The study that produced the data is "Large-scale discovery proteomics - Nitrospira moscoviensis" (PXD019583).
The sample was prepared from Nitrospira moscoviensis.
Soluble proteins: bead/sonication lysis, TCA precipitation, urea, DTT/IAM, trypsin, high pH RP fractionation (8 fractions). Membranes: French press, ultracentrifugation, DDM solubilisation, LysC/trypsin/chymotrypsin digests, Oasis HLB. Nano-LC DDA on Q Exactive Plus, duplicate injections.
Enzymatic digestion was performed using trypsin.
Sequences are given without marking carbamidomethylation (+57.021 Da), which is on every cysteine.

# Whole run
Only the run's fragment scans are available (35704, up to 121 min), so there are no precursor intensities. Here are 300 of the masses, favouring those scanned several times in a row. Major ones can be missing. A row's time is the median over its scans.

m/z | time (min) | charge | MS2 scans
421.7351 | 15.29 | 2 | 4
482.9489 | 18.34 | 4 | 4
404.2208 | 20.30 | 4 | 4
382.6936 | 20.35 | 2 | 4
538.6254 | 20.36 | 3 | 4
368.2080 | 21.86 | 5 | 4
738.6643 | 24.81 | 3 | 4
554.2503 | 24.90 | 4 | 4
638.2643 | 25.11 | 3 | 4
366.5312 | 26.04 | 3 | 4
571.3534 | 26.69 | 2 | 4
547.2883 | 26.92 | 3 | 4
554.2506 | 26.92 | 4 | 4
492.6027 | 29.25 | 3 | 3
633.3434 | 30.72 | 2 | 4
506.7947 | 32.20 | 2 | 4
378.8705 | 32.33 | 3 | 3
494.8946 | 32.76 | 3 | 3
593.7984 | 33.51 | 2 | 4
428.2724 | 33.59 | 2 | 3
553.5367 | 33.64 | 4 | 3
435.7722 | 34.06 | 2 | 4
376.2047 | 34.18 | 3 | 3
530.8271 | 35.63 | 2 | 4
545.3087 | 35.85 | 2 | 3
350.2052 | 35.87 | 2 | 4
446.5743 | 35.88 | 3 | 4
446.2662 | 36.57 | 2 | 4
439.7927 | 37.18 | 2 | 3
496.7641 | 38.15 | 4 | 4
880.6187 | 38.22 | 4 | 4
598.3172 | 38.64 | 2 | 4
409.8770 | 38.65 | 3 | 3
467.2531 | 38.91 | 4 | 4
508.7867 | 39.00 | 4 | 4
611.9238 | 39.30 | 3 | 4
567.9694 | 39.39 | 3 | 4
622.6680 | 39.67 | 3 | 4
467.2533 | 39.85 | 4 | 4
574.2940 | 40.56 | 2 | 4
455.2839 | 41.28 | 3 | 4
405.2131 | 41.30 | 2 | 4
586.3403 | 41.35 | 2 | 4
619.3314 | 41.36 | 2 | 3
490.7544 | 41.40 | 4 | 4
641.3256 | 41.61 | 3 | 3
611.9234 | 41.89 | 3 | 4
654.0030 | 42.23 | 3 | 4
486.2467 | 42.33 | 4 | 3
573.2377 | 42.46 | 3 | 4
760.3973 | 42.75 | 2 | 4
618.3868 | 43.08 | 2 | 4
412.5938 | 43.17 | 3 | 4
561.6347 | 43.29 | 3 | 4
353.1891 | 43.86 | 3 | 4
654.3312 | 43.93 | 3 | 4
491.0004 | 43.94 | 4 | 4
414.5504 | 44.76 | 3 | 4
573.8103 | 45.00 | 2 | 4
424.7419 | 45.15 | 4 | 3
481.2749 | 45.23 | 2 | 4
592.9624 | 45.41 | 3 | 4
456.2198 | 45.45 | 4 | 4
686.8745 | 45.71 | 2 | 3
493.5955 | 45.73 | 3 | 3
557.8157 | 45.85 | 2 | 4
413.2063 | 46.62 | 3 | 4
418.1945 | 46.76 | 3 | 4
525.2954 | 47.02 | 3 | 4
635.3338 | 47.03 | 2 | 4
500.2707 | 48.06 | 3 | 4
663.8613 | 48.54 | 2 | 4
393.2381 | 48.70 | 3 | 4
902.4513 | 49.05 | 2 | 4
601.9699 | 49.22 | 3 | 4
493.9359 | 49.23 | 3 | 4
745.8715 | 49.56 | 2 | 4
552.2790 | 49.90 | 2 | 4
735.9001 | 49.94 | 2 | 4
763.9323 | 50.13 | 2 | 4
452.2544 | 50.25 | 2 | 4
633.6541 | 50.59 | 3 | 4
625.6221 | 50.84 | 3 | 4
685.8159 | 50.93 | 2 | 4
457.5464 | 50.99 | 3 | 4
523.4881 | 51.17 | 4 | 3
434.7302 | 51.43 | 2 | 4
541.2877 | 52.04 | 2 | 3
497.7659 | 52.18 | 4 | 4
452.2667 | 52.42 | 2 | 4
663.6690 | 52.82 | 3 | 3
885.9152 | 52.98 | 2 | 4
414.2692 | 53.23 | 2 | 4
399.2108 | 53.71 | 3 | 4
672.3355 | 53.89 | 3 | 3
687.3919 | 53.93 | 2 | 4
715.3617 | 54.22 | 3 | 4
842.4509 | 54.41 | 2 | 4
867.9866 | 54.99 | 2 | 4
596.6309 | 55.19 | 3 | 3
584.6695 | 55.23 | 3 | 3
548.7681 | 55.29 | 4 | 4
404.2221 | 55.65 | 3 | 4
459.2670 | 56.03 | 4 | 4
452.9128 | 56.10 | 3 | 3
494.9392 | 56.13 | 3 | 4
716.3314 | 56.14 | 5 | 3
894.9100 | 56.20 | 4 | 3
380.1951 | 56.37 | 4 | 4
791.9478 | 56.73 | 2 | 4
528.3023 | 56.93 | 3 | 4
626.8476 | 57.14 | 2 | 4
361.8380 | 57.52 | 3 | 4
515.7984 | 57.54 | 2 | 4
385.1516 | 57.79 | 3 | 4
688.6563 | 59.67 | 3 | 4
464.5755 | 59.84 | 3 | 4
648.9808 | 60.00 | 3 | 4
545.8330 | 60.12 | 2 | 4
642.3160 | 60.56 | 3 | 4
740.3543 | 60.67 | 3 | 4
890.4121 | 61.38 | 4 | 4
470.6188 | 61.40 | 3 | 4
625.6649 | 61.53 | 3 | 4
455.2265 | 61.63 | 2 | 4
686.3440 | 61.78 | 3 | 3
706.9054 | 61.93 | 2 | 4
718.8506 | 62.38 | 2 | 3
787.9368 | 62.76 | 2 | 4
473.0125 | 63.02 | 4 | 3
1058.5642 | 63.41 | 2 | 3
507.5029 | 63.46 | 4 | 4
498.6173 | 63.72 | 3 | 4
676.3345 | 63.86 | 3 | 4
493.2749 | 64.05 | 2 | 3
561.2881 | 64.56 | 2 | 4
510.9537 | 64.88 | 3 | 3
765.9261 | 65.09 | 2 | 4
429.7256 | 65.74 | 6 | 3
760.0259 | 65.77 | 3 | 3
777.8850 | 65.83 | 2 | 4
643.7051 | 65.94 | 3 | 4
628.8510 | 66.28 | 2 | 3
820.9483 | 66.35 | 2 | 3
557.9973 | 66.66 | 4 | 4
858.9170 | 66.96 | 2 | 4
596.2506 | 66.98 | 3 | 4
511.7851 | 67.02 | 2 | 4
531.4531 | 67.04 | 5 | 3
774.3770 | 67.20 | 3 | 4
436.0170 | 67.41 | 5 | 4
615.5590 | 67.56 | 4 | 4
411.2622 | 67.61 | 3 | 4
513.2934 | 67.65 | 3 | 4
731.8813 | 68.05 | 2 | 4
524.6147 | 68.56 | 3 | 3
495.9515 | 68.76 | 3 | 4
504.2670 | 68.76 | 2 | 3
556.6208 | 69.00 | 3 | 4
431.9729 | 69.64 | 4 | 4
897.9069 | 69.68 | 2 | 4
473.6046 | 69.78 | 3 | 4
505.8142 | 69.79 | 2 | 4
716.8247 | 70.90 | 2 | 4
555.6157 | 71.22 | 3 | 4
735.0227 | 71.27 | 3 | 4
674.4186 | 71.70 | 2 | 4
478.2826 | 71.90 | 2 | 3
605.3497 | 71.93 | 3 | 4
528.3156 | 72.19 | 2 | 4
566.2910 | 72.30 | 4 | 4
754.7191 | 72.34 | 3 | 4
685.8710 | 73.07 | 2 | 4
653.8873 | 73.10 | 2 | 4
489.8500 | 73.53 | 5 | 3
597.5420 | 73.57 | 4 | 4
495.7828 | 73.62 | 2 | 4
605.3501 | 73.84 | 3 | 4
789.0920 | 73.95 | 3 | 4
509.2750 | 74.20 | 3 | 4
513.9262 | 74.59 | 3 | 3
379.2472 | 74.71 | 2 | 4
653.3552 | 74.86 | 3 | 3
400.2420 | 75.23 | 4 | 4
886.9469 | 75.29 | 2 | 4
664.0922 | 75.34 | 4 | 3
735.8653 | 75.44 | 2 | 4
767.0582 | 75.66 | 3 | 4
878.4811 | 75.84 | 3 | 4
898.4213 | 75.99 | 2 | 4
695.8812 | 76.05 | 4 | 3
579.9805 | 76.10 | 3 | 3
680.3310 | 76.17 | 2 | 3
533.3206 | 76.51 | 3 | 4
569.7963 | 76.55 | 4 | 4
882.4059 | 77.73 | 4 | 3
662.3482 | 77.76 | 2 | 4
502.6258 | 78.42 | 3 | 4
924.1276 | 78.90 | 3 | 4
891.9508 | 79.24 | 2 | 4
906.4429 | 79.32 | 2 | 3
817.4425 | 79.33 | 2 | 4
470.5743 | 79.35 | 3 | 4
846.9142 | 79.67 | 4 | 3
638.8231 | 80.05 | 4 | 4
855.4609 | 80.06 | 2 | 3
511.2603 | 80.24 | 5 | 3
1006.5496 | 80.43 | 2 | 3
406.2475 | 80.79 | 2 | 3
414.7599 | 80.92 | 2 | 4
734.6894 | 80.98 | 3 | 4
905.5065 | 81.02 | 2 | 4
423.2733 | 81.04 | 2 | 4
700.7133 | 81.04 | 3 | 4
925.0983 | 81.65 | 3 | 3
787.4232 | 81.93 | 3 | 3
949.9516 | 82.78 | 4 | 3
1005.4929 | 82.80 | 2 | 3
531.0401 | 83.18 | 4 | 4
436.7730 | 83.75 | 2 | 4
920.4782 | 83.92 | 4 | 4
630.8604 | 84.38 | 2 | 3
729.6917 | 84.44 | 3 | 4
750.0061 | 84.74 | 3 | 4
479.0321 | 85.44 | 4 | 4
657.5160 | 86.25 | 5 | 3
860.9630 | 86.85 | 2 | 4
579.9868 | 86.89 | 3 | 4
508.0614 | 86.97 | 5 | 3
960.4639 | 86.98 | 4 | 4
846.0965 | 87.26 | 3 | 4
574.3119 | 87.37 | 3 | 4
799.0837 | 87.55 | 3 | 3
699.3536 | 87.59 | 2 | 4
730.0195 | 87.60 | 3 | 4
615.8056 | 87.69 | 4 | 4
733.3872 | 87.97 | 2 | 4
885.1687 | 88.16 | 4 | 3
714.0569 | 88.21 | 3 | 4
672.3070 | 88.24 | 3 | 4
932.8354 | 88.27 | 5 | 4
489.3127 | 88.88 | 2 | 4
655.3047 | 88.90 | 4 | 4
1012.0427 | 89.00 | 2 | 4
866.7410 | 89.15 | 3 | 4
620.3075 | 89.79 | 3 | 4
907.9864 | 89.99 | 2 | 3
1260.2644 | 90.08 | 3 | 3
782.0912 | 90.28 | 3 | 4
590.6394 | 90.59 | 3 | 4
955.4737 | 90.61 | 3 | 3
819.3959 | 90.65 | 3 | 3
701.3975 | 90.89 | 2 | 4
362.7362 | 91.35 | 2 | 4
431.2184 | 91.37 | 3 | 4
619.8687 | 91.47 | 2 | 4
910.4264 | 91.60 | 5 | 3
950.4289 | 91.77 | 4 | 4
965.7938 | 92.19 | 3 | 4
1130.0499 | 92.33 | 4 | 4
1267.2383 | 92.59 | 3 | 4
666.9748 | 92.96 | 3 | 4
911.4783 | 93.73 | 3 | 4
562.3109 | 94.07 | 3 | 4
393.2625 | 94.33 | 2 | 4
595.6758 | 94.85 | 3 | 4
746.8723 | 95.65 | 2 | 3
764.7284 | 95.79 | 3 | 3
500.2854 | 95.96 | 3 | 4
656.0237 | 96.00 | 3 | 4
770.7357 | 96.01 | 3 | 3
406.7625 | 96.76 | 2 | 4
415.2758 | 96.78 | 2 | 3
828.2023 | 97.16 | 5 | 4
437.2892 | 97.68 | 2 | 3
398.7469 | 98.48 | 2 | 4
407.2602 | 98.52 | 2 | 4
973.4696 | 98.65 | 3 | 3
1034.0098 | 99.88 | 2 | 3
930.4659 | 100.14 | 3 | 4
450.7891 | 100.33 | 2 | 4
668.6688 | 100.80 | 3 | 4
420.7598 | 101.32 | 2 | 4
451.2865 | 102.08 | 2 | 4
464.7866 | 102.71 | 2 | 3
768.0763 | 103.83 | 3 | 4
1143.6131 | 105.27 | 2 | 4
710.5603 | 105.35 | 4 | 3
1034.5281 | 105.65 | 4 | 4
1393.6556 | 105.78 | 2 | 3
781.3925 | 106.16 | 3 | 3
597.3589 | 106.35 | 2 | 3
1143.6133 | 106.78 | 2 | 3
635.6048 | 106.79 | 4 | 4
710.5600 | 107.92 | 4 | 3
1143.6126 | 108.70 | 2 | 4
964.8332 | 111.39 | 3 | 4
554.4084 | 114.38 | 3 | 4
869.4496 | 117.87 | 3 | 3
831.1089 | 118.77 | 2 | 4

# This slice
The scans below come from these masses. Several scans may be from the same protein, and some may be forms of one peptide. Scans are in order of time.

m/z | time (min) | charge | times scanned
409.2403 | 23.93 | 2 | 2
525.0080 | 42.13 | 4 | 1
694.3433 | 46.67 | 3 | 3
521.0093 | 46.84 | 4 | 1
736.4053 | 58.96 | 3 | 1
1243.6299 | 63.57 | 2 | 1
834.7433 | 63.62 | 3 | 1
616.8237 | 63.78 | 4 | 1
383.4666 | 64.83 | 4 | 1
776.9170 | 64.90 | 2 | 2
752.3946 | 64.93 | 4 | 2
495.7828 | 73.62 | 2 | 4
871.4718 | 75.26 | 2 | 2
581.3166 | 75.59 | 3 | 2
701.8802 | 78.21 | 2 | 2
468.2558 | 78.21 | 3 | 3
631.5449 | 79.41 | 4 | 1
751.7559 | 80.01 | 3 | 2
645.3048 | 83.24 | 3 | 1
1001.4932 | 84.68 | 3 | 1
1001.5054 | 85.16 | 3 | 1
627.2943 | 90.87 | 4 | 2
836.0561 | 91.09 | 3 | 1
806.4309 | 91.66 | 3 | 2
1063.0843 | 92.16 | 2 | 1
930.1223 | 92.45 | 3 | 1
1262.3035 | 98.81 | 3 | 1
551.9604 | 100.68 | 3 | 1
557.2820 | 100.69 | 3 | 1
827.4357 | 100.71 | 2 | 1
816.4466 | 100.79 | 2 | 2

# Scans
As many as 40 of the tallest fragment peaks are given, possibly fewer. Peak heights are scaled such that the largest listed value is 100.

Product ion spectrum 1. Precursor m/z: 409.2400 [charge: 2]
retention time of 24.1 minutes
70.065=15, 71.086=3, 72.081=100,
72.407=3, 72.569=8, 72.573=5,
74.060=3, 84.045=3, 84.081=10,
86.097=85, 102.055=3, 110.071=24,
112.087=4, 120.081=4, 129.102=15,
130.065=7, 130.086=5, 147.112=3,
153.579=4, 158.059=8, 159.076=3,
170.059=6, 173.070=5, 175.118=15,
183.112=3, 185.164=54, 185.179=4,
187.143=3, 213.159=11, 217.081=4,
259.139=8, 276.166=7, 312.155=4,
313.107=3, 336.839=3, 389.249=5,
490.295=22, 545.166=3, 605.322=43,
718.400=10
Peak labels: 72.081: immonium V, 86.097: immonium L/I, 185.164: a2, 605.322: y5, 490.295: y4, 175.118: y1, 213.159: b2, 718.400: y6, 259.139: y2-NH3, 276.166: y2, 389.249: y3, 112.087: immonium R-NH3, 217.081: int. DT, 74.060: immonium T
Match: VLDTITR (prob. 0.99)

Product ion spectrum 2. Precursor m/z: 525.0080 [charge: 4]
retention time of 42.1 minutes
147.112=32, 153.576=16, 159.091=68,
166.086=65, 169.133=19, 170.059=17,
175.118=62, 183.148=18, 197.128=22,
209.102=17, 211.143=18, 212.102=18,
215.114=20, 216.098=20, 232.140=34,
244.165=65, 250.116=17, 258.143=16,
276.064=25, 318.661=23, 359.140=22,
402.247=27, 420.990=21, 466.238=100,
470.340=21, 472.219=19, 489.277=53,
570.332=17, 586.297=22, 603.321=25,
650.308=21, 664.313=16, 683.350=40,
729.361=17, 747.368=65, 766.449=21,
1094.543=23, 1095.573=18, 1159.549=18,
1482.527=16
Peak labels: 159.091: immonium W, 175.118: y1, 489.277: y5, 683.350: y7-NH3, 232.140: y2, 402.247: y4, 603.321: y6, 586.297: y11++, 215.114: y2-NH3, 472.219: int. PSTW, 258.143: int. SGI
Match: VM(ox)EN(deam)GKLHPSTWPNSGIGR (prob. 0.80)

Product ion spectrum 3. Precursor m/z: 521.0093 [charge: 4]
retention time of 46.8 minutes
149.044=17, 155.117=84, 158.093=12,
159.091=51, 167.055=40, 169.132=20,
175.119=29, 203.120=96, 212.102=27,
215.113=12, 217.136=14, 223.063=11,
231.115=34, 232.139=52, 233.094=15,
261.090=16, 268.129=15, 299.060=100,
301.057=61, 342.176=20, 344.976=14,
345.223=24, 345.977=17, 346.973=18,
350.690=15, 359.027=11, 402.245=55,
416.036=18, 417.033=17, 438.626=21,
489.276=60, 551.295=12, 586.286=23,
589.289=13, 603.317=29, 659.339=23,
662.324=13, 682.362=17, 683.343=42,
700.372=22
Peak labels: 203.120: a2, 489.276: y5, 402.245: y4, 232.139: y2, 159.091: immonium W, 683.343: y7-NH3, 231.115: b2, 603.317: y6, 175.119: y1, 212.102: int. PN, 345.223: y3, 700.372: y7, 342.176: y7-NH3++, 682.362: y7-H2O, 261.090: int. ME, 350.690: y7++, 233.094: int. ME-CO, 589.289: b11-H2O++, 215.113: y2-NH3, 158.093: y1-NH3
Match: VMEN(deam)GKLHPSTWPNSGIGR (prob. 0.90)

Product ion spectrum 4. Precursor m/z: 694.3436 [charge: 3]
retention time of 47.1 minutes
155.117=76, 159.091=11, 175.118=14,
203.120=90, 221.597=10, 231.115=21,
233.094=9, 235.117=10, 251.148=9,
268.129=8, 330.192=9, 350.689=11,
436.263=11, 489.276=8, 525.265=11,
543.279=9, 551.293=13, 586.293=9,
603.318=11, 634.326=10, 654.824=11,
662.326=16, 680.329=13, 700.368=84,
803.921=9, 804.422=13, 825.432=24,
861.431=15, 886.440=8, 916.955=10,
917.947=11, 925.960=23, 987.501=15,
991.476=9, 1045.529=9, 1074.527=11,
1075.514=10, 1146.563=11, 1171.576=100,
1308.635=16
Same neutral mass as scan 3, at another charge and at about the same time. Shared peaks include scan 3's b2, y1, y5, y6, y7 and y7++.
Peak labels: 1171.576: y11, 203.120: a2, 700.368: y7, 925.960: y17++, 231.115: b2, 1308.635: y12, 861.431: y16++, 987.501: y9, 175.118: y1, 804.422: y15++ isotope, 350.689: y7++, 436.263: int. GKLH, 654.824: y12++, 1074.527: y10, 159.091: immonium W, 603.318: y6, 916.955: y17-H2O++, 235.117: int. HP, 991.476: y18++, 586.293: y11++, 251.148: int. LH, 803.921: y15++, 886.440: y8, 489.276: y5
Match: VMEN(deam)GKLHPSTWPNSGIGR (prob. 0.95)

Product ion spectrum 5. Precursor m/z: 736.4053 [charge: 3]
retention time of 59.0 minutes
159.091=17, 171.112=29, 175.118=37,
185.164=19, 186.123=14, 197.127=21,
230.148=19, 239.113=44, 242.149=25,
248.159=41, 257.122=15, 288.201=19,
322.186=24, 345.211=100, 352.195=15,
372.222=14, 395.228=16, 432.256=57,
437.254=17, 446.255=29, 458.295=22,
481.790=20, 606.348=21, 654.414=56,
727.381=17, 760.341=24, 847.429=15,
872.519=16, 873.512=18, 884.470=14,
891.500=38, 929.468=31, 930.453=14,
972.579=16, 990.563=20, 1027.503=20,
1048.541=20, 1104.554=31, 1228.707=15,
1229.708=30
Peak labels: 345.211: y3, 654.414: y6, 239.113: b2, 248.159: y2, 891.500: b9, 1104.554: y10, 171.112: int. IG, 446.255: b9++, 458.295: y4, 197.127: int. PV, 990.563: b10, 230.148: y2-H2O, 437.254: b9-H2O++, 352.195: b3, 186.123: int. KG, 884.470: y8
Match: THLKGPTGVVIGYDDPVLPTK (prob. 0.99)

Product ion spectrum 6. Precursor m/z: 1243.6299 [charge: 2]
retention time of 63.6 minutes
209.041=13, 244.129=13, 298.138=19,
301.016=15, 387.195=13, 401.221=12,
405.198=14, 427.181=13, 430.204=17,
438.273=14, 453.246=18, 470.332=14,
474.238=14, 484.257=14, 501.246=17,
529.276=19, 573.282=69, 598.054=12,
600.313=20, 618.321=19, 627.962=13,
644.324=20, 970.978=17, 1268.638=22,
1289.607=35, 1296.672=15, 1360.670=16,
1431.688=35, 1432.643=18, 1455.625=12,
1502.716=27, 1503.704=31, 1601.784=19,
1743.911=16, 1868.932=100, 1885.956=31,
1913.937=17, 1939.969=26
Peak labels: 1868.932: y22, 1289.607: y15, 1431.688: y17, 1502.716: y18, 1939.969: y23, 600.313: b7-H2O, 529.276: b6-H2O, 298.138: y2, 1601.784: y19, 618.321: b7, 1360.670: y16, 438.273: int. PVAVA, 427.181: y3, 387.195: b4-H2O, 244.129: int. TAA
Match: FGVTAAAPVAVAAAPAAGGGAAAAPAEEK with a sodium ion in place of a proton (+21.982 Da) (unlocalised) (prob. 0.40)

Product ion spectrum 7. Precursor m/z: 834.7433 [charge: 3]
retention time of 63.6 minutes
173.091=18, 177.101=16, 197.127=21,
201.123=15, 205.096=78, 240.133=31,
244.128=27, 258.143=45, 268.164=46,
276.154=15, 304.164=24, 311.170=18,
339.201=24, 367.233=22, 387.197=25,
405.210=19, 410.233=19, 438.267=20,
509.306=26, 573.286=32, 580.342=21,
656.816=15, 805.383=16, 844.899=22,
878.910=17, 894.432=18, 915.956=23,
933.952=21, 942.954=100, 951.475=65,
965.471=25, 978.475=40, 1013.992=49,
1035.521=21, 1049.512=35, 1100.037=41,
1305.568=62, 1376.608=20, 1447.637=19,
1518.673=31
Peak labels: 942.954: y22++, 205.096: b2, 1305.568: y15, 1013.992: y24++, 268.164: int. APV, 258.143: y2-H2O, 1100.037: y26++, 978.475: y23++, 1049.512: y25++, 1518.673: y18, 240.133: int. AAP, 244.128: int. TAA, 509.306: int. PVAVAA, 387.197: b4-H2O, 304.164: b3, 339.201: int. AAPV, 367.233: int. PVAV, 844.899: y20++, 197.127: int. PV, 933.952: y22-H2O++, 438.267: int. PVAVA, 1376.608: y16, 1447.637: y17, 405.210: b4, 894.432: y21++, 311.170: int. AAAP, 173.091: int. TA, 177.101: a2, 201.123: int. VT, 276.154: y2
Match: FGVTAAAPVAVAAAPAAGGGAAAAPAEEK plus a calcium ion in place of two protons (+37.947 Da), site not determined (prob. 0.40)

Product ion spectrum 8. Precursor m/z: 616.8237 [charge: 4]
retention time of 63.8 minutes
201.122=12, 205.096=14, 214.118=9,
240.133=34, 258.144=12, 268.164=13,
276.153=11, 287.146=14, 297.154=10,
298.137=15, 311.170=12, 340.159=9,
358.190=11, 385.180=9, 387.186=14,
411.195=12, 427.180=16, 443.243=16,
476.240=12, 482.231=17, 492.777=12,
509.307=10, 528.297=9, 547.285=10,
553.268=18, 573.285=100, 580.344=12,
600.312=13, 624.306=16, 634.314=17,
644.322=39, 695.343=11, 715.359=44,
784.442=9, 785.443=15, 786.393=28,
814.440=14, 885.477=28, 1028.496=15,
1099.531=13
Peak labels: 573.285: y5, 715.359: y7, 644.322: y6, 240.133: int. AAP, 786.393: y8, 885.477: b10, 634.314: y15++, 427.180: int. PAEE, 298.137: int. PAE, 1028.496: y12, 205.096: b2, 287.146: y5++, 387.186: y3-H2O, 814.440: b9, 268.164: int. APV, 1099.531: y13, 600.312: b7-H2O, 201.122: int. VT, 258.144: y2-H2O, 411.195: int. PAAGGG, 311.170: int. AAAP, 276.153: y2, 509.307: int. PVAVAA, 297.154: int. PAAG, 547.285: b6, 214.118: int. AAA
Match: FGVTAAAPVAVAAAPAAGGGAAAAPAEEK (prob. 0.90)

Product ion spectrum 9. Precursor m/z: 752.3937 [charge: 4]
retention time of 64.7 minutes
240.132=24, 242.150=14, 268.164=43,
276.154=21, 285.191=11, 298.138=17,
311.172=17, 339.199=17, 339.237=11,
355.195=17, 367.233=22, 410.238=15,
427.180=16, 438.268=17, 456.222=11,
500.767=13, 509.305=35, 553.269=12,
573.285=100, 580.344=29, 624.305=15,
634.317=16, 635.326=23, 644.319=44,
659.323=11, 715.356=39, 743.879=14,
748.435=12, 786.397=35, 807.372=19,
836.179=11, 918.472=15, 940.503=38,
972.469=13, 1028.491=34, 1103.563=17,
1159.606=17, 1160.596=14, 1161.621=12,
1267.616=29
Peak labels: 573.285: y5, 644.319: y6, 268.164: int. APV, 715.356: y7, 786.397: y8, 509.305: int. PVAVAA, 1028.491: y12, 1267.616: y15, 240.132: int. AAP, 367.233: int. PVAV, 276.154: y2, 298.138: int. PAE, 438.268: int. PVAVA, 339.199: int. AAPV, 1159.606: b12, 311.172: int. AAAP, 634.317: y15++, 427.180: int. PAEE, 242.150: int. AVA
Match: GLENKFGVTAAAPVAVAAAPAAGGGAAAAPAEEK picked at isotope +1 (prob. 0.55)

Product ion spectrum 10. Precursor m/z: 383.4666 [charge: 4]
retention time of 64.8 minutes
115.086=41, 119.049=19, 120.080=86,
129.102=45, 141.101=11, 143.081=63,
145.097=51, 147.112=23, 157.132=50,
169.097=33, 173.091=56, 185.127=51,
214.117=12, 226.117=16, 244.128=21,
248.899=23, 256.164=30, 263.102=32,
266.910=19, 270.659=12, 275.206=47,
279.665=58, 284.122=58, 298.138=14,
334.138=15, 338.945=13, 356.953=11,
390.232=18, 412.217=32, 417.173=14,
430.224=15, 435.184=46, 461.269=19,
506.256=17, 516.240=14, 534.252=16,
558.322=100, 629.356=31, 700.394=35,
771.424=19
Peak labels: 558.322: y5, 120.080: immonium F, 143.081: int. AA, 279.665: y5++, 284.122: int. PAD, 173.091: b2, 185.127: int. LA, 145.097: a2, 157.132: int. LA-CO, 275.206: y2, 435.184: b4, 129.102: y1-H2O, 115.086: int. AA-CO, 700.394: y7, 169.097: int. AP, 412.217: int. PADK, 263.102: int. FD, 629.356: y6, 256.164: int. LAA, 147.112: y1, 244.128: int. DK, 771.424: y8, 461.269: y4, 390.232: y3, 506.256: a5, 534.252: b5, 334.138: int. AFD, 417.173: b4-H2O, 516.240: b5-H2O, 214.117: int. AAA, 270.659: y5-H2O++, 141.101: int. AP-CO
Match: TAFDVILAAAPADKK (prob. 0.99)

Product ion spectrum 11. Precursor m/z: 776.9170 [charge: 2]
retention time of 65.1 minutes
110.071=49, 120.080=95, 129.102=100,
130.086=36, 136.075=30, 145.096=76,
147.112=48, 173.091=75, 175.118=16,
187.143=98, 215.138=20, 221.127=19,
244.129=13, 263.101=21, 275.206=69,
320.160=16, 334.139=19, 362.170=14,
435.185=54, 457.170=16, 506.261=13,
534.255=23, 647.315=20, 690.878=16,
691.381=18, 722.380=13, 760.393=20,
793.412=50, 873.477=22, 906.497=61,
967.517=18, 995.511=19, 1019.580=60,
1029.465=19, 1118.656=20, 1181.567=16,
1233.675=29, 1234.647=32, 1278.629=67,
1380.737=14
Compared with scan 10, this peptide measures about 21.98 Da heavier. Shared peaks include that scan's b2, b4, b5, y1 and y2. Moved by the same mass: scan 10's y7 to 722.380, y8 to 793.412.
Peak labels: 129.102: y1-H2O, 120.080: immonium F, 145.096: a2, 173.091: b2, 275.206: y2, 1278.629: b13, 906.497: y9, 1019.580: y10, 435.185: b4, 793.412: y8, 147.112: y1, 130.086: y1-NH3, 1233.675: y12, 534.255: b5, 263.101: int. FD, 1118.656: y11, 334.139: int. AFD, 691.381: y13++ isotope, 320.160: b3, 690.878: y13++, 362.170: int. FDV, 1380.737: y13, 506.261: a5, 722.380: y7
Match: TAFDVILAAAPADKK + a sodium ion in place of a proton (+21.982 Da) (site open) (prob. 0.90)

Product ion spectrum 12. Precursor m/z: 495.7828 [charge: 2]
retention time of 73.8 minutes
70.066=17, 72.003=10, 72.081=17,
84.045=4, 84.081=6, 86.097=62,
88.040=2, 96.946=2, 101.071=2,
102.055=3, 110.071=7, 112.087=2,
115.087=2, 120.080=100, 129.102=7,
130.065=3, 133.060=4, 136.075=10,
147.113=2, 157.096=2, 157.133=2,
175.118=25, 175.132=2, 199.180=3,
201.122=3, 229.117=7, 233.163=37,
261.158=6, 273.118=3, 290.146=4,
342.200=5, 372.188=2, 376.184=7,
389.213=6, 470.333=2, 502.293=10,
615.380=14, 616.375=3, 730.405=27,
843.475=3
Peak labels: 120.080: immonium F, 86.097: immonium L/I, 233.163: a2, 730.405: y6, 175.118: y1, 72.081: immonium V, 615.380: y5, 502.293: y4, 229.117: int. LD, 376.184: b3, 389.213: y3, 261.158: b2, 342.200: int. LDL, 290.146: y2, 273.118: y2-NH3, 201.122: int. LD-CO, 843.475: y7, 112.087: immonium R-NH3, 88.040: immonium D, 372.188: y3-NH3
Match: FLDLLVDR (prob. 0.99)

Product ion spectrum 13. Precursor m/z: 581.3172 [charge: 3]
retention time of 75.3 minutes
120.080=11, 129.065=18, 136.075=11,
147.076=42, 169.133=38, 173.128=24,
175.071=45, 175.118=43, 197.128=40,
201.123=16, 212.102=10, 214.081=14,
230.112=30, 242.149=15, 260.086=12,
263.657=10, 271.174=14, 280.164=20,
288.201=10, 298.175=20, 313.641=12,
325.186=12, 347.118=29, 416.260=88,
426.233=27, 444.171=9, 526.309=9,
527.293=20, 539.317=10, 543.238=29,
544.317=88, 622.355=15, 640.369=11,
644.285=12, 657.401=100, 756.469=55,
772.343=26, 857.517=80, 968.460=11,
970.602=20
Peak labels: 657.401: y6, 544.317: y5, 416.260: y4, 857.517: y8, 756.469: y7, 175.071: b2, 175.118: y1, 147.076: a2, 197.128: int. PV, 169.133: int. PV-CO, 230.112: int. TQ, 347.118: b4, 543.238: b6, 426.233: int. PVTQ, 772.343: b8, 173.128: int. VT-CO, 970.602: y9, 527.293: y5-NH3, 298.175: int. PVT, 280.164: int. PVT-H2O, 129.065: int. GA, 201.123: int. VT, 242.149: int. QI, 271.174: y2-NH3, 214.081: b3-H2O, 644.285: b7, 260.086: int. SGD, 968.460: b10-H2O, 640.369: y6-NH3, 212.102: int. TQ-H2O, 288.201: y2, 539.317: int. PVTQI, 444.171: b5
Match: SSGDPVTQITVLQGAIR (prob. 0.99)

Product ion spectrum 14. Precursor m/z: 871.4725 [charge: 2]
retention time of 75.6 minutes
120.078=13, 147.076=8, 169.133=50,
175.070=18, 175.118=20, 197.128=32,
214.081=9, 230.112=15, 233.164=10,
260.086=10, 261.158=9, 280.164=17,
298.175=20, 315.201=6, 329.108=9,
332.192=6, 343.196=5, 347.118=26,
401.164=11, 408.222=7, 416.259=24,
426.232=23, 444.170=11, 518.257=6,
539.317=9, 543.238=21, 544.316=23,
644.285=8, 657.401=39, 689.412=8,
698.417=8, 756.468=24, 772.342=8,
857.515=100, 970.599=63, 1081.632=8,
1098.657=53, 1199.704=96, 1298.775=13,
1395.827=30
Same neutral mass as scan 13, in a different charge state and at about the same time. Recurring here: that scan's b8, y1, y4, y5, y6, y7, y8 and y9.
Peak labels: 857.515: y8, 1199.704: y11, 970.599: y9, 1098.657: y10, 169.133: int. PV-CO, 657.401: y6, 197.128: int. PV, 1395.827: y13, 347.118: b4, 416.259: y4, 756.468: y7, 544.316: y5, 426.232: int. PVTQ, 543.238: b6, 298.175: int. PVT, 175.118: y1, 175.070: b2, 280.164: int. PVT-H2O, 230.112: int. TQ, 1298.775: y12, 444.170: b5, 260.086: int. SGD, 539.317: int. PVTQI, 329.108: b4-H2O, 214.081: b3-H2O, 147.076: a2, 698.417: y13++, 644.285: b7, 1081.632: y10-NH3, 772.342: b8, 689.412: y13-H2O++, 343.196: int. TQI
Match: SSGDPVTQITVLQGAIR (prob. 0.99)

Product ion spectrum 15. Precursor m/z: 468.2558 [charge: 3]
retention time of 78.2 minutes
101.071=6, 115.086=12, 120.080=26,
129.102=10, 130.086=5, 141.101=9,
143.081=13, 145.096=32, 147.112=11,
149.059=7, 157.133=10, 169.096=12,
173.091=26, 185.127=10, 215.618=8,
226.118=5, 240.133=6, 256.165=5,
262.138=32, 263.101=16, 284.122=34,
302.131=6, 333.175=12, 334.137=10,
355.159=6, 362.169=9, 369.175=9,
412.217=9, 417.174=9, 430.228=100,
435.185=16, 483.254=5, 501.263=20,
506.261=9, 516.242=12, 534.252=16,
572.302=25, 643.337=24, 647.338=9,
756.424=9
Against scan 10, this peptide measures about 128.09 Da lighter. Shared peaks include scan 10's b2, b4, b5 and y1. Shifted by that mass, divided by the ion's charge: that scan's y3 to 262.138 (y2 here), y4 to 333.175 (y3 here), y5 to 430.228 (y4 here), y5++ to 215.618 (y4++ here), y6 to 501.263 (y5 here).
Peak labels: 430.228: y4, 284.122: int. PAD, 145.096: a2, 262.138: y2, 120.080: immonium F, 173.091: b2, 572.302: y6, 643.337: y7, 501.263: y5, 435.185: b4, 534.252: b5, 263.101: int. FD, 143.081: int. AA, 169.096: int. AP, 516.242: b5-H2O, 333.175: y3, 115.086: int. AA-CO, 147.112: y1, 129.102: y1-H2O, 157.133: int. LA-CO, 334.137: int. AFD, 185.127: int. LA, 506.261: a5, 756.424: y8, 141.101: int. AP-CO, 417.174: b4-H2O, 412.217: y4-H2O, 362.169: int. FDV, 647.338: b6, 215.618: y4++, 355.159: int. APAD, 240.133: int. AAP, 483.254: y5-H2O, 256.165: int. LAA, 130.086: y1-NH3
Match: TAFDVILAAAPADK (prob. 0.99)

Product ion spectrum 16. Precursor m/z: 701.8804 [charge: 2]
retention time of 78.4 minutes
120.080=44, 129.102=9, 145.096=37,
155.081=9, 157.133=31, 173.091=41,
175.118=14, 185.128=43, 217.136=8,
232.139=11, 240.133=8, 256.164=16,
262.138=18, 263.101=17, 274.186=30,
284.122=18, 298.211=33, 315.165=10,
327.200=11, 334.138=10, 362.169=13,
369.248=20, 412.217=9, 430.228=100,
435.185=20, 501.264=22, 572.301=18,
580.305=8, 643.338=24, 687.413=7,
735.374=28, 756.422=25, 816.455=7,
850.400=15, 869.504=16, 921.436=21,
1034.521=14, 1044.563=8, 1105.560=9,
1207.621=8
Same neutral mass as scan 15, at another charge and at about the same time. The peaks in common include scan 15's b2, b4, y2, y4, y5, y6, y7 and y8.
Peak labels: 430.228: y4, 120.080: immonium F, 185.128: int. LA, 173.091: b2, 145.096: a2, 298.211: int. ILA, 157.133: int. LA-CO, 756.422: y8, 643.338: y7, 501.264: y5, 435.185: b4, 369.248: int. ILAA, 284.122: int. PAD, 572.301: y6, 262.138: y2, 263.101: int. FD, 869.504: y9, 256.164: int. LAA, 362.169: int. FDV, 327.200: int. LAAA, 334.138: int. AFD, 315.165: y3-H2O, 129.102: y1-H2O, 155.081: b2-H2O, 412.217: y4-H2O, 240.133: int. AAP
Match: TAFDVILAAAPADK (prob. 0.99)

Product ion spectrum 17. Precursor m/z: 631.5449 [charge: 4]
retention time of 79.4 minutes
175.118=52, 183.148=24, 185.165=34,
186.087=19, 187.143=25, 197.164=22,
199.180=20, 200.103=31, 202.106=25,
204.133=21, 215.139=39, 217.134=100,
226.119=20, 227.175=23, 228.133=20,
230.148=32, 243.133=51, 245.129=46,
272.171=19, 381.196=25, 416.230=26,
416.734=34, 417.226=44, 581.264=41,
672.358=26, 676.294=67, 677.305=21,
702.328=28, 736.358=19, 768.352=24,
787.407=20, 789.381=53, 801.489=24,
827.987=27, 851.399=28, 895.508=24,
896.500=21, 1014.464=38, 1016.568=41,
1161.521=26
Peak labels: 676.294: b6, 789.381: b7, 581.264: y9++, 1014.464: y8, 702.328: y11++, 851.399: y7, 1161.521: y9, 204.133: y2, 736.358: y6
Match: GMTKEEIAQMLEFYDKEM(ox)QGK picked at isotope +1 (prob. 0.90)

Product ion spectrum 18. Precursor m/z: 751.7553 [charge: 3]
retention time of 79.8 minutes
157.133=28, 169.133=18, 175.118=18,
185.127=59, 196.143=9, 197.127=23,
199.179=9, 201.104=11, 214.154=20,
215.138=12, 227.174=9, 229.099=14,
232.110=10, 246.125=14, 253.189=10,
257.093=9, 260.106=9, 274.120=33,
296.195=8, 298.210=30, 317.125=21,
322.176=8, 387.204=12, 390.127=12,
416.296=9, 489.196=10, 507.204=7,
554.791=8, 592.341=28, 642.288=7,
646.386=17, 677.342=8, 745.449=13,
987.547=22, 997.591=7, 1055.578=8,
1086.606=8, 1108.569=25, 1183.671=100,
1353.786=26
Peak labels: 1183.671: y10, 185.127: b2, 298.210: b3, 157.133: a2, 592.341: y10++, 1353.786: y12, 197.127: int. PV, 987.547: y8, 317.125: int. CVG, 169.133: int. PV-CO, 646.386: y5, 745.449: y6, 215.138: int. LT, 232.110: int. CV-CO, 199.179: int. IL-CO, 227.174: int. IL, 260.106: int. CV, 416.296: y3, 1086.606: y9
Match: LAILTECVGLPVNQVTELRK (prob. 0.90)

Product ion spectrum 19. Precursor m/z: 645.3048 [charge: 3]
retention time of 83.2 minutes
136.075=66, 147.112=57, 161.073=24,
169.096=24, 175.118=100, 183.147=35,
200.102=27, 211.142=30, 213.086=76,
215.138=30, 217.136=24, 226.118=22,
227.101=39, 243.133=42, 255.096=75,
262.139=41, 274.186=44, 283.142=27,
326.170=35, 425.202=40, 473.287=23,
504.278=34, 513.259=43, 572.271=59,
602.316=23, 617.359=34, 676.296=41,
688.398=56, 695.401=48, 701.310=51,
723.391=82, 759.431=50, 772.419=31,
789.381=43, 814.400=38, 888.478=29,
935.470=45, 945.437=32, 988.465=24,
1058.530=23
Peak labels: 136.075: immonium Y, 572.271: y4, 147.112: y1, 701.310: y5, 789.381: b7, 676.296: b6, 262.139: y2, 425.202: y3, 814.400: y6, 945.437: y7, 988.465: b9, 161.073: a2
Match: GMTKEEIAQMLEFYDK picked at isotope +1 (prob. 0.99)

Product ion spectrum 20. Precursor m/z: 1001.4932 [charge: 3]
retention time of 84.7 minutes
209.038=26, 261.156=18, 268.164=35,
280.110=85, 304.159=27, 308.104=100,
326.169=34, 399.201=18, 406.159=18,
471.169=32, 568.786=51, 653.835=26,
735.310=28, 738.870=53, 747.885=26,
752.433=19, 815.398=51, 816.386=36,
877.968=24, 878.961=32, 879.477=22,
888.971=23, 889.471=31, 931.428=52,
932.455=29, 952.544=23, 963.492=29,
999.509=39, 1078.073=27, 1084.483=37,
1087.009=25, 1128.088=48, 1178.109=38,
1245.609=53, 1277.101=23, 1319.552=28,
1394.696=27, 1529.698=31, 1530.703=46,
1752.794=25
Peak labels: 738.870: b13-H2O++, 1245.609: y11, 568.786: b9++, 999.509: b8, 878.961: b15++, 1394.696: y24++, 747.885: b13++, 653.835: b11++
Match: GRYYNVVFHIGSTYVPVSDETVEELK picked at isotope +1 (prob. 0.50)

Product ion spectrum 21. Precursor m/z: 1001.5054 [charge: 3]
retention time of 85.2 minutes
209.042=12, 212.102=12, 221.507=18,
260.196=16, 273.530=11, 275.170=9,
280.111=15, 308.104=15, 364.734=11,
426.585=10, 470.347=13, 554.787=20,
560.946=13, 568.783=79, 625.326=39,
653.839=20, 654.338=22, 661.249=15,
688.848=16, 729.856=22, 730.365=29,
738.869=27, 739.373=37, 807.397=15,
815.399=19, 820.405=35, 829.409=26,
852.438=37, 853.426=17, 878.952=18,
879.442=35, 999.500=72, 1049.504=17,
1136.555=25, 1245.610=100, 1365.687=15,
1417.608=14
Peak labels: 1245.610: y11, 568.783: b9++, 999.500: b8, 625.326: b10++, 739.373: b13-NH3++, 852.438: b7, 820.405: b14-H2O++, 738.869: b13-H2O++, 829.409: b14++, 1136.555: b9, 654.338: b11++ isotope, 653.839: b11++, 878.952: b15++, 1049.504: y9, 688.848: b12-NH3++, 260.196: y2
Match: GRYYNVVFHIGSTYVPVSDETVEELK picked at isotope +1 (prob. 0.90)

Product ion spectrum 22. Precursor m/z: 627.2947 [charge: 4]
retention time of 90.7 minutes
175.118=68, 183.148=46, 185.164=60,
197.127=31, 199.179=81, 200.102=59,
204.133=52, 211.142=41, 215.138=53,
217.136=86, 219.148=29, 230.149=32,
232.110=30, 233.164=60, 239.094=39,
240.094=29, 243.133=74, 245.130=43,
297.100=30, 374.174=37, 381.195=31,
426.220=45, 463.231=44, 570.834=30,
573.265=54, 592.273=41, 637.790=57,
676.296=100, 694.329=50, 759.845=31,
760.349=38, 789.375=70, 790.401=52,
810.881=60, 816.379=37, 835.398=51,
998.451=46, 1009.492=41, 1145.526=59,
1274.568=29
Peak labels: 676.296: b6, 789.375: b7, 1145.526: y9, 637.790: y10++, 573.265: y9++, 204.133: y2, 835.398: y7, 694.329: y11++, 998.451: y8, 463.231: y4, 592.273: y5, 760.349: y12++ isotope, 374.174: int. MLE, 759.845: y12++, 1274.568: y10
Match: GMTKEEIAQMLEFYDKEMQGK (prob. 0.99)

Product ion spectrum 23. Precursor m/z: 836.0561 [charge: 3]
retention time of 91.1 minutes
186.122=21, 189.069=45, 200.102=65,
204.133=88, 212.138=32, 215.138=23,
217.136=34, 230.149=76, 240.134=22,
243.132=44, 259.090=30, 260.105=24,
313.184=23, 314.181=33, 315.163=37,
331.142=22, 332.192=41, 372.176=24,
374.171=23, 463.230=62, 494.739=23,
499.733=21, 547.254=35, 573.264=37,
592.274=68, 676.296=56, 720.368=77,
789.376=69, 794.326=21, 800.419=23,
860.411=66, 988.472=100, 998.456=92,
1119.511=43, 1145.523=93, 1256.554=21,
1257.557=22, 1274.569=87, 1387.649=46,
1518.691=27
Same neutral mass as scan 22, in a different charge state and at about the same time. Recurring here: scan 22's b7, y2, y4, y5, y8, y9, y9++ and y10.
Peak labels: 988.472: b9, 1145.523: y9, 998.456: y8, 204.133: y2, 1274.569: y10, 720.368: y6, 230.149: int. TK, 789.376: b7, 592.274: y5, 860.411: b8, 200.102: int. AQ, 463.230: y4, 676.296: b6, 1387.649: y11, 189.069: b2, 243.132: int. EI, 1119.511: b10, 332.192: y3, 315.163: y3-NH3, 573.264: y9++, 547.254: b5, 314.181: y3-H2O, 212.138: int. TK-H2O, 259.090: int. EE, 1518.691: y12, 372.176: int. EEI, 260.105: int. QM, 374.171: int. MLE, 494.739: b9++, 313.184: int. IAQ, 215.138: int. EI-CO, 331.142: int. AQM, 1257.557: y10-H2O isotope, 186.122: y2-H2O, 499.733: y8++, 1256.554: y10-H2O
Match: GMTKEEIAQMLEFYDKEMQGK (prob. 0.99)

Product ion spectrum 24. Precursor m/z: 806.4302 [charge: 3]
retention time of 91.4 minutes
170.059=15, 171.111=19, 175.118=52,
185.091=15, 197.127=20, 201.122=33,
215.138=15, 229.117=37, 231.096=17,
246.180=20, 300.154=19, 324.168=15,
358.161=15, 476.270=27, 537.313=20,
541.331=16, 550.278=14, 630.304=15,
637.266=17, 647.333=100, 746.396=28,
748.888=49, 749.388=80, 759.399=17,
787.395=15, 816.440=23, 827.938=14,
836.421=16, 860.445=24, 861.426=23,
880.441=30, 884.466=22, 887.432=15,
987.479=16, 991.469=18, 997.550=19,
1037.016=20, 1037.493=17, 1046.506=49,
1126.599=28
Peak labels: 229.117: b2, 201.122: a2, 880.441: y8, 1126.599: b10, 476.270: y4, 816.440: y8-CH4SO, 884.466: b8, 246.180: y2, 997.550: b9, 300.154: int. DAL, 991.469: y9-NH3, 358.161: b3
Match: LDEVKDALLEIGIQGM(ox)TVTEVK (prob. 0.90)

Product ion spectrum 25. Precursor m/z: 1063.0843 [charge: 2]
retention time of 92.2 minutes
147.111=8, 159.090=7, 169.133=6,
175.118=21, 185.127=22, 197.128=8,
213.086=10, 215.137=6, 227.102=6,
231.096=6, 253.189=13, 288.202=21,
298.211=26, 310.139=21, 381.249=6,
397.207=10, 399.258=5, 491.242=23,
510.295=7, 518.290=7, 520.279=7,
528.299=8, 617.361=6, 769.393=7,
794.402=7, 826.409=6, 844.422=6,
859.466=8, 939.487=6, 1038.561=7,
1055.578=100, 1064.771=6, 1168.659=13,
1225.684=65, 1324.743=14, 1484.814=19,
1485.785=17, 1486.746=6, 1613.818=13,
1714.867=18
Relative to scan 18, the neutral mass is about 128.09 Da lighter. Shared peaks include that scan's b2 and b3. Shifted by that mass: scan 18's y3 to 288.202 (y2 here), y5 to 518.290 (y4 here), y6 to 617.361 (y5 here), y8 to 859.466 (y7 here), y10 to 1055.578 (y9 here).
Peak labels: 1055.578: y9, 1225.684: y11, 298.211: b3, 185.127: b2, 175.118: y1, 288.202: y2, 1714.867: y15, 1324.743: y12, 1168.659: y10, 1613.818: y14, 213.086: int. TE-H2O, 528.299: y9++, 859.466: y7, 197.128: int. PV, 1038.561: y9-NH3, 518.290: y4, 617.361: y5, 215.137: int. LT, 939.487: b9-H2O, 169.133: int. PV-CO, 231.096: int. TE, 399.258: int. AILT
Match: LAILTECVGLPVNQVTELR (prob. 0.99)

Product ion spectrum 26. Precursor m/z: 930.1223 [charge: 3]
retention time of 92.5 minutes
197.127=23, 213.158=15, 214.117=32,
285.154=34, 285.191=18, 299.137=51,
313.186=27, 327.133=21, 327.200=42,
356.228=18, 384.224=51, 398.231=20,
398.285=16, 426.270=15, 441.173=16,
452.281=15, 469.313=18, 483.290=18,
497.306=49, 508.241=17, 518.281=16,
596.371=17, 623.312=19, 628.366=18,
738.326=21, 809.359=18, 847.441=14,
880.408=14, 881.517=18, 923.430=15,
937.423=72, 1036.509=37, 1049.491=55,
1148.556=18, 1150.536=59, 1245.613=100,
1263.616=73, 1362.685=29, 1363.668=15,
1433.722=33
Peak labels: 1245.613: y11, 1263.616: b11-H2O, 1049.491: y9, 299.137: a2, 1036.509: b8, 313.186: int. NVV, 327.133: b2, 623.312: y11++, 1148.556: y10, 518.281: y4, 441.173: b3, 923.430: b7, 847.441: y7
Match: YYNVVFHIGSTYVPVSDETVEELK (prob. 0.90)
Further peaks fit a co-eluting peptide: IVGGVAVINVGAATETEMK (2+), giving 213.158: b2, 327.200: b4, 426.270: b5, 497.306: b6, 508.241: y4, 596.371: b7, 738.326: y6, 880.408: y8, 937.423: y9, 1150.536: y11, 1362.685: y13, 1433.722: y14

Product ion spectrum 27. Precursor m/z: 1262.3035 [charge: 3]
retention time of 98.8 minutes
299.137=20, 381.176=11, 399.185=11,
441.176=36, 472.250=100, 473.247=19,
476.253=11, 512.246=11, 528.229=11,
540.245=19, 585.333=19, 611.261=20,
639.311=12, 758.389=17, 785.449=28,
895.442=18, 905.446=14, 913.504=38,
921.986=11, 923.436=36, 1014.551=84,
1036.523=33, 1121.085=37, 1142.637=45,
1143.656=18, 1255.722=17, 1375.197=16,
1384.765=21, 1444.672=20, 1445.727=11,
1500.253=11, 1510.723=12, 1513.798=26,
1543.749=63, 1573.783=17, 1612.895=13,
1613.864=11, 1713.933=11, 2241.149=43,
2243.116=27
Peak labels: 472.250: y4, 1014.551: y9, 1543.749: b13, 1142.637: y10, 2241.149: y20, 913.504: y8, 1121.085: y20++, 441.176: b3, 923.436: b7, 1036.523: b8, 785.449: y7, 1513.798: y13, 1384.765: y12, 299.137: a2, 1444.672: b12, 540.245: b4, 585.333: y5, 895.442: a7, 1255.722: y11, 1612.895: y14, 639.311: b5, 921.986: y16++, 1500.253: b26++, 512.246: a4, 399.185: int. PVSD, 1713.933: y15, 528.229: int. PVSDE
Match: YYNVVFHIGSTYVPVSDETVEELKTQSLLPAER picked at isotope +1 (prob. 0.99)

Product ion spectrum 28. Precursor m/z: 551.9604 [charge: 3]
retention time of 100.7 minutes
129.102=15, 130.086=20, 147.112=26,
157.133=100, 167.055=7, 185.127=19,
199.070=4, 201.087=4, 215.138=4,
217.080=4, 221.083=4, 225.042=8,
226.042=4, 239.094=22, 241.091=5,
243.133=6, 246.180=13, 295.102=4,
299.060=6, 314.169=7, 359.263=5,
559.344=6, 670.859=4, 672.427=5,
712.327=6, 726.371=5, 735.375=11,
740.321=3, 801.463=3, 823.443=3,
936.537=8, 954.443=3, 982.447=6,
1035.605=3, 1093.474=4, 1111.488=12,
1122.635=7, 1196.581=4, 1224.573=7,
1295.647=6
Peak labels: 157.133: a2, 147.112: y1, 130.086: y1-NH3, 185.127: b2, 129.102: y1-H2O, 246.180: y2, 735.375: y13++, 936.537: y8, 314.169: b3, 1122.635: y10, 982.447: b9, 559.344: y5, 243.133: int. IE, 672.427: y6, 359.263: y3, 726.371: y13-H2O++, 201.087: int. AE, 217.080: int. ES, 215.138: int. IE-CO, 199.070: int. ES-H2O, 670.859: y12++, 1035.605: y9, 823.443: y7
Match: AIESMSVLELAELVK, carrying a sodium ion in place of a proton (+21.982 Da) at an undetermined site (prob. 0.90)

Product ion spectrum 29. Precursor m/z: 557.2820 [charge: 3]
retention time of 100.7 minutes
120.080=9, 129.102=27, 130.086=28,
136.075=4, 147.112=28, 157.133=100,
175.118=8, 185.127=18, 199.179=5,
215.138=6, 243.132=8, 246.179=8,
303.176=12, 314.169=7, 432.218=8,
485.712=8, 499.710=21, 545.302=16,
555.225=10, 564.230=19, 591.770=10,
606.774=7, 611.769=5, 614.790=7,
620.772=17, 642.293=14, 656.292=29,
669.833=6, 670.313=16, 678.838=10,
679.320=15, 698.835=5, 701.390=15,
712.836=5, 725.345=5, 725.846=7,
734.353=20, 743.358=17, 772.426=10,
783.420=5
Peak labels: 157.133: a2, 147.112: y1, 130.086: y1-NH3, 129.102: y1-H2O, 734.353: y13-H2O++, 185.127: b2, 743.358: y13++, 678.838: y12++, 246.179: y2, 243.132: int. IE, 314.169: b3, 215.138: int. IE-CO, 669.833: y12-H2O++
Match: AIESMSVLELAELVK plus a calcium ion in place of two protons (+37.947 Da), site not determined (prob. 0.40)

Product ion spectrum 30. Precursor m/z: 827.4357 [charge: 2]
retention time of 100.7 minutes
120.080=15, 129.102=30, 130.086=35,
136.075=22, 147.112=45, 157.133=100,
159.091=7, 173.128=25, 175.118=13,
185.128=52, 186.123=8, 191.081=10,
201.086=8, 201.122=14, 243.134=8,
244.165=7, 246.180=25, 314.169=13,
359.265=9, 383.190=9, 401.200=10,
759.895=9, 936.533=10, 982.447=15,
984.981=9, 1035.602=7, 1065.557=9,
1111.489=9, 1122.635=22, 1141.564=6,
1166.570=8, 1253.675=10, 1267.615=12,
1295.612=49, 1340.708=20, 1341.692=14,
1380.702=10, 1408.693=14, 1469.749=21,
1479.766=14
The same neutral mass as scan 28, at another charge and at about the same time. Recurring here: scan 28's b3, b9, y1, y2, y3, y8, y9 and y10.
Peak labels: 157.133: a2, 185.128: b2, 1295.612: b12, 147.112: y1, 130.086: y1-NH3, 129.102: y1-H2O, 246.180: y2, 1122.635: y10, 1469.749: y13, 1340.708: y12, 982.447: b9, 1408.693: b13, 314.169: b3, 1267.615: a12, 936.533: y8, 1253.675: y11, 401.200: b4, 1380.702: a13, 359.265: y3, 383.190: b4-H2O, 201.086: int. AE, 1166.570: b11, 243.134: int. IE, 1035.602: y9
Match: AIESMSVLELAELVK plus a sodium ion in place of a proton (+21.982 Da), site not determined (prob. 0.90)

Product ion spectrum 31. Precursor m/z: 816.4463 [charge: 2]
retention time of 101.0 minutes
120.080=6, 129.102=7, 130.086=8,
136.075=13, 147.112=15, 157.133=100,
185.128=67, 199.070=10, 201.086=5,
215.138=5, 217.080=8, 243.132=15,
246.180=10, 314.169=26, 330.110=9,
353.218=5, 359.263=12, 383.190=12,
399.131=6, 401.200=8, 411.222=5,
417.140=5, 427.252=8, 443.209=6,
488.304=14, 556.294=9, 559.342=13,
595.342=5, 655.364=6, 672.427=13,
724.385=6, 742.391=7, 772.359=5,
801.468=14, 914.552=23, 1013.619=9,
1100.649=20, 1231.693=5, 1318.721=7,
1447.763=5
Compared with scan 30, the neutral mass is about 21.98 Da lighter. Recurring here: scan 30's b2, b3, b4, y1, y2 and y3. Moved by the same mass: scan 30's y8 to 914.552, y9 to 1013.619, y10 to 1100.649, y11 to 1231.693, y12 to 1318.721.
Peak labels: 157.133: a2, 185.128: b2, 314.169: b3, 914.552: y8, 1100.649: y10, 147.112: y1, 243.132: int. IE, 801.468: y7, 488.304: y4, 672.427: y6, 559.342: y5, 383.190: b4-H2O, 359.263: y3, 199.070: int. ES-H2O, 246.180: y2, 1013.619: y9, 401.200: b4, 217.080: int. ES, 427.252: int. LELA, 130.086: y1-NH3, 129.102: y1-H2O, 1318.721: y12, 443.209: int. ELAE, 724.385: y13++, 1231.693: y11, 1447.763: y13, 201.086: int. AE, 215.138: int. IE-CO
Match: AIESMSVLELAELVK (prob. 0.99)

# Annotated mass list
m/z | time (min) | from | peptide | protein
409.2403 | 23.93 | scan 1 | VLDTITR | glnB
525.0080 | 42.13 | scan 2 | VM(ox)EN(deam)GKLHPSTWPNSGIGR (uncertain) | Putative octaheme cytochrome c (A0A0K2GA08), if the peptide is right
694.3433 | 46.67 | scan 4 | VMEN(deam)GKLHPSTWPNSGIGR | Putative octaheme cytochrome c (A0A0K2GA08)
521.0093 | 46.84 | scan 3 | VMEN(deam)GKLHPSTWPNSGIGR | Putative octaheme cytochrome c (A0A0K2GA08)
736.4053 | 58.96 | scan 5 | THLKGPTGVVIGYDDPVLPTK | rplJL
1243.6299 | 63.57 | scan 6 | FGVTAAAPVAVAAAPAAGGGAAAAPAEEK plus a sodium ion in place of a proton (+21.982 Da), site not determined (only a guess) | rplJL, if the peptide is right
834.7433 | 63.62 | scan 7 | FGVTAAAPVAVAAAPAAGGGAAAAPAEEK + a calcium ion in place of two protons (+37.947 Da) (site open) (only a guess) | rplJL, if the peptide is right
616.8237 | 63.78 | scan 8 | FGVTAAAPVAVAAAPAAGGGAAAAPAEEK | rplJL
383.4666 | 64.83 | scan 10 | TAFDVILAAAPADKK | rplJL
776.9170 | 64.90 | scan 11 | TAFDVILAAAPADKK and a sodium ion in place of a proton (+21.982 Da), position not fixed by the fragments | rplJL
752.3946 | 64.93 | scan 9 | GLENKFGVTAAAPVAVAAAPAAGGGAAAAPAEEK picked at isotope +1 (uncertain) | rplJL, if the peptide is right
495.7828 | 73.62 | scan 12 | FLDLLVDR | Uncharacterized protein (A0A0K2GJV9)
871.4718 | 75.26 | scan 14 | SSGDPVTQITVLQGAIR | Uncharacterized protein (A0A0K2GJV9)
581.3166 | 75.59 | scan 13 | SSGDPVTQITVLQGAIR | Uncharacterized protein (A0A0K2GJV9)
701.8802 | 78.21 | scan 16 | TAFDVILAAAPADK | rplJL
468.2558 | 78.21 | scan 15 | TAFDVILAAAPADK | rplJL
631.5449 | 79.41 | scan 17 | GMTKEEIAQMLEFYDKEM(ox)QGK picked at isotope +1 | Putative octaheme cytochrome c (A0A0K2GA08)
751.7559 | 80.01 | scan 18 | LAILTECVGLPVNQVTELRK | rplJL
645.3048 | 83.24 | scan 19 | GMTKEEIAQMLEFYDK picked at isotope +1 | Putative octaheme cytochrome c (A0A0K2GA08)
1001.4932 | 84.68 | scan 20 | GRYYNVVFHIGSTYVPVSDETVEELK picked at isotope +1 (uncertain) | Uncharacterized protein (A0A0K2GJV9), if the peptide is right
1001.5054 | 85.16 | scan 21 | GRYYNVVFHIGSTYVPVSDETVEELK picked at isotope +1 | Uncharacterized protein (A0A0K2GJV9)
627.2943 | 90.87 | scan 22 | GMTKEEIAQMLEFYDKEMQGK | Putative octaheme cytochrome c (A0A0K2GA08)
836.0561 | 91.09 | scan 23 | GMTKEEIAQMLEFYDKEMQGK | Putative octaheme cytochrome c (A0A0K2GA08)
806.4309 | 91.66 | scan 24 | LDEVKDALLEIGIQGM(ox)TVTEVK | glnB
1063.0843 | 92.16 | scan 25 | LAILTECVGLPVNQVTELR | rplJL
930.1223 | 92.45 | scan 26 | YYNVVFHIGSTYVPVSDETVEELK | Uncharacterized protein (A0A0K2GJV9)
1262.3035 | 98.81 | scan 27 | YYNVVFHIGSTYVPVSDETVEELKTQSLLPAER picked at isotope +1 | Uncharacterized protein (A0A0K2GJV9)
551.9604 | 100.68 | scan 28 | AIESMSVLELAELVK, carrying a sodium ion in place of a proton (+21.982 Da) at an undetermined site | rplJL
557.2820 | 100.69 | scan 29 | AIESMSVLELAELVK and a calcium ion in place of two protons (+37.947 Da), position not fixed by the fragments (only a guess) | rplJL, if the peptide is right
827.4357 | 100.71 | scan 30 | AIESMSVLELAELVK plus a sodium ion in place of a proton (+21.982 Da), site not determined | rplJL
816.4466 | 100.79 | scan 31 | AIESMSVLELAELVK | rplJL

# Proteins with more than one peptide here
- Scans 1 and 24: 2 peptides of Nitrogen regulatory protein PII (glnB, A0A0K2G9Q0). These scans cover residues 13-34 and 73-79 of its 112 residues.
- Scans 3, 4, 17, 19, 22 and 23: 3 peptides of Putative octaheme cytochrome c (NITMOv2_1281, A0A0K2GA08). These scans cover residues 181-199 and 450-470 of its 474 residues. Scan 2 may belong here too.
- Scans 5, 8, 10, 11, 15, 16, 18, 25, 28, 30 and 31: 7 peptides of Multifunctional fusion protein (rplJL, A0A0K2G9H7). These scans cover residues 22-41, 72-92, 194-208 and 214-257 of its 312 residues. Scans 6, 7, 9 and 29 may belong here too.
- Scans 12, 13, 14, 21, 26 and 27: 5 peptides of Uncharacterized protein (NITMOv2_4858, A0A0K2GJV9). These scans cover residues 12-54 and 71-87 of its 89 residues. Scan 20 may belong here too.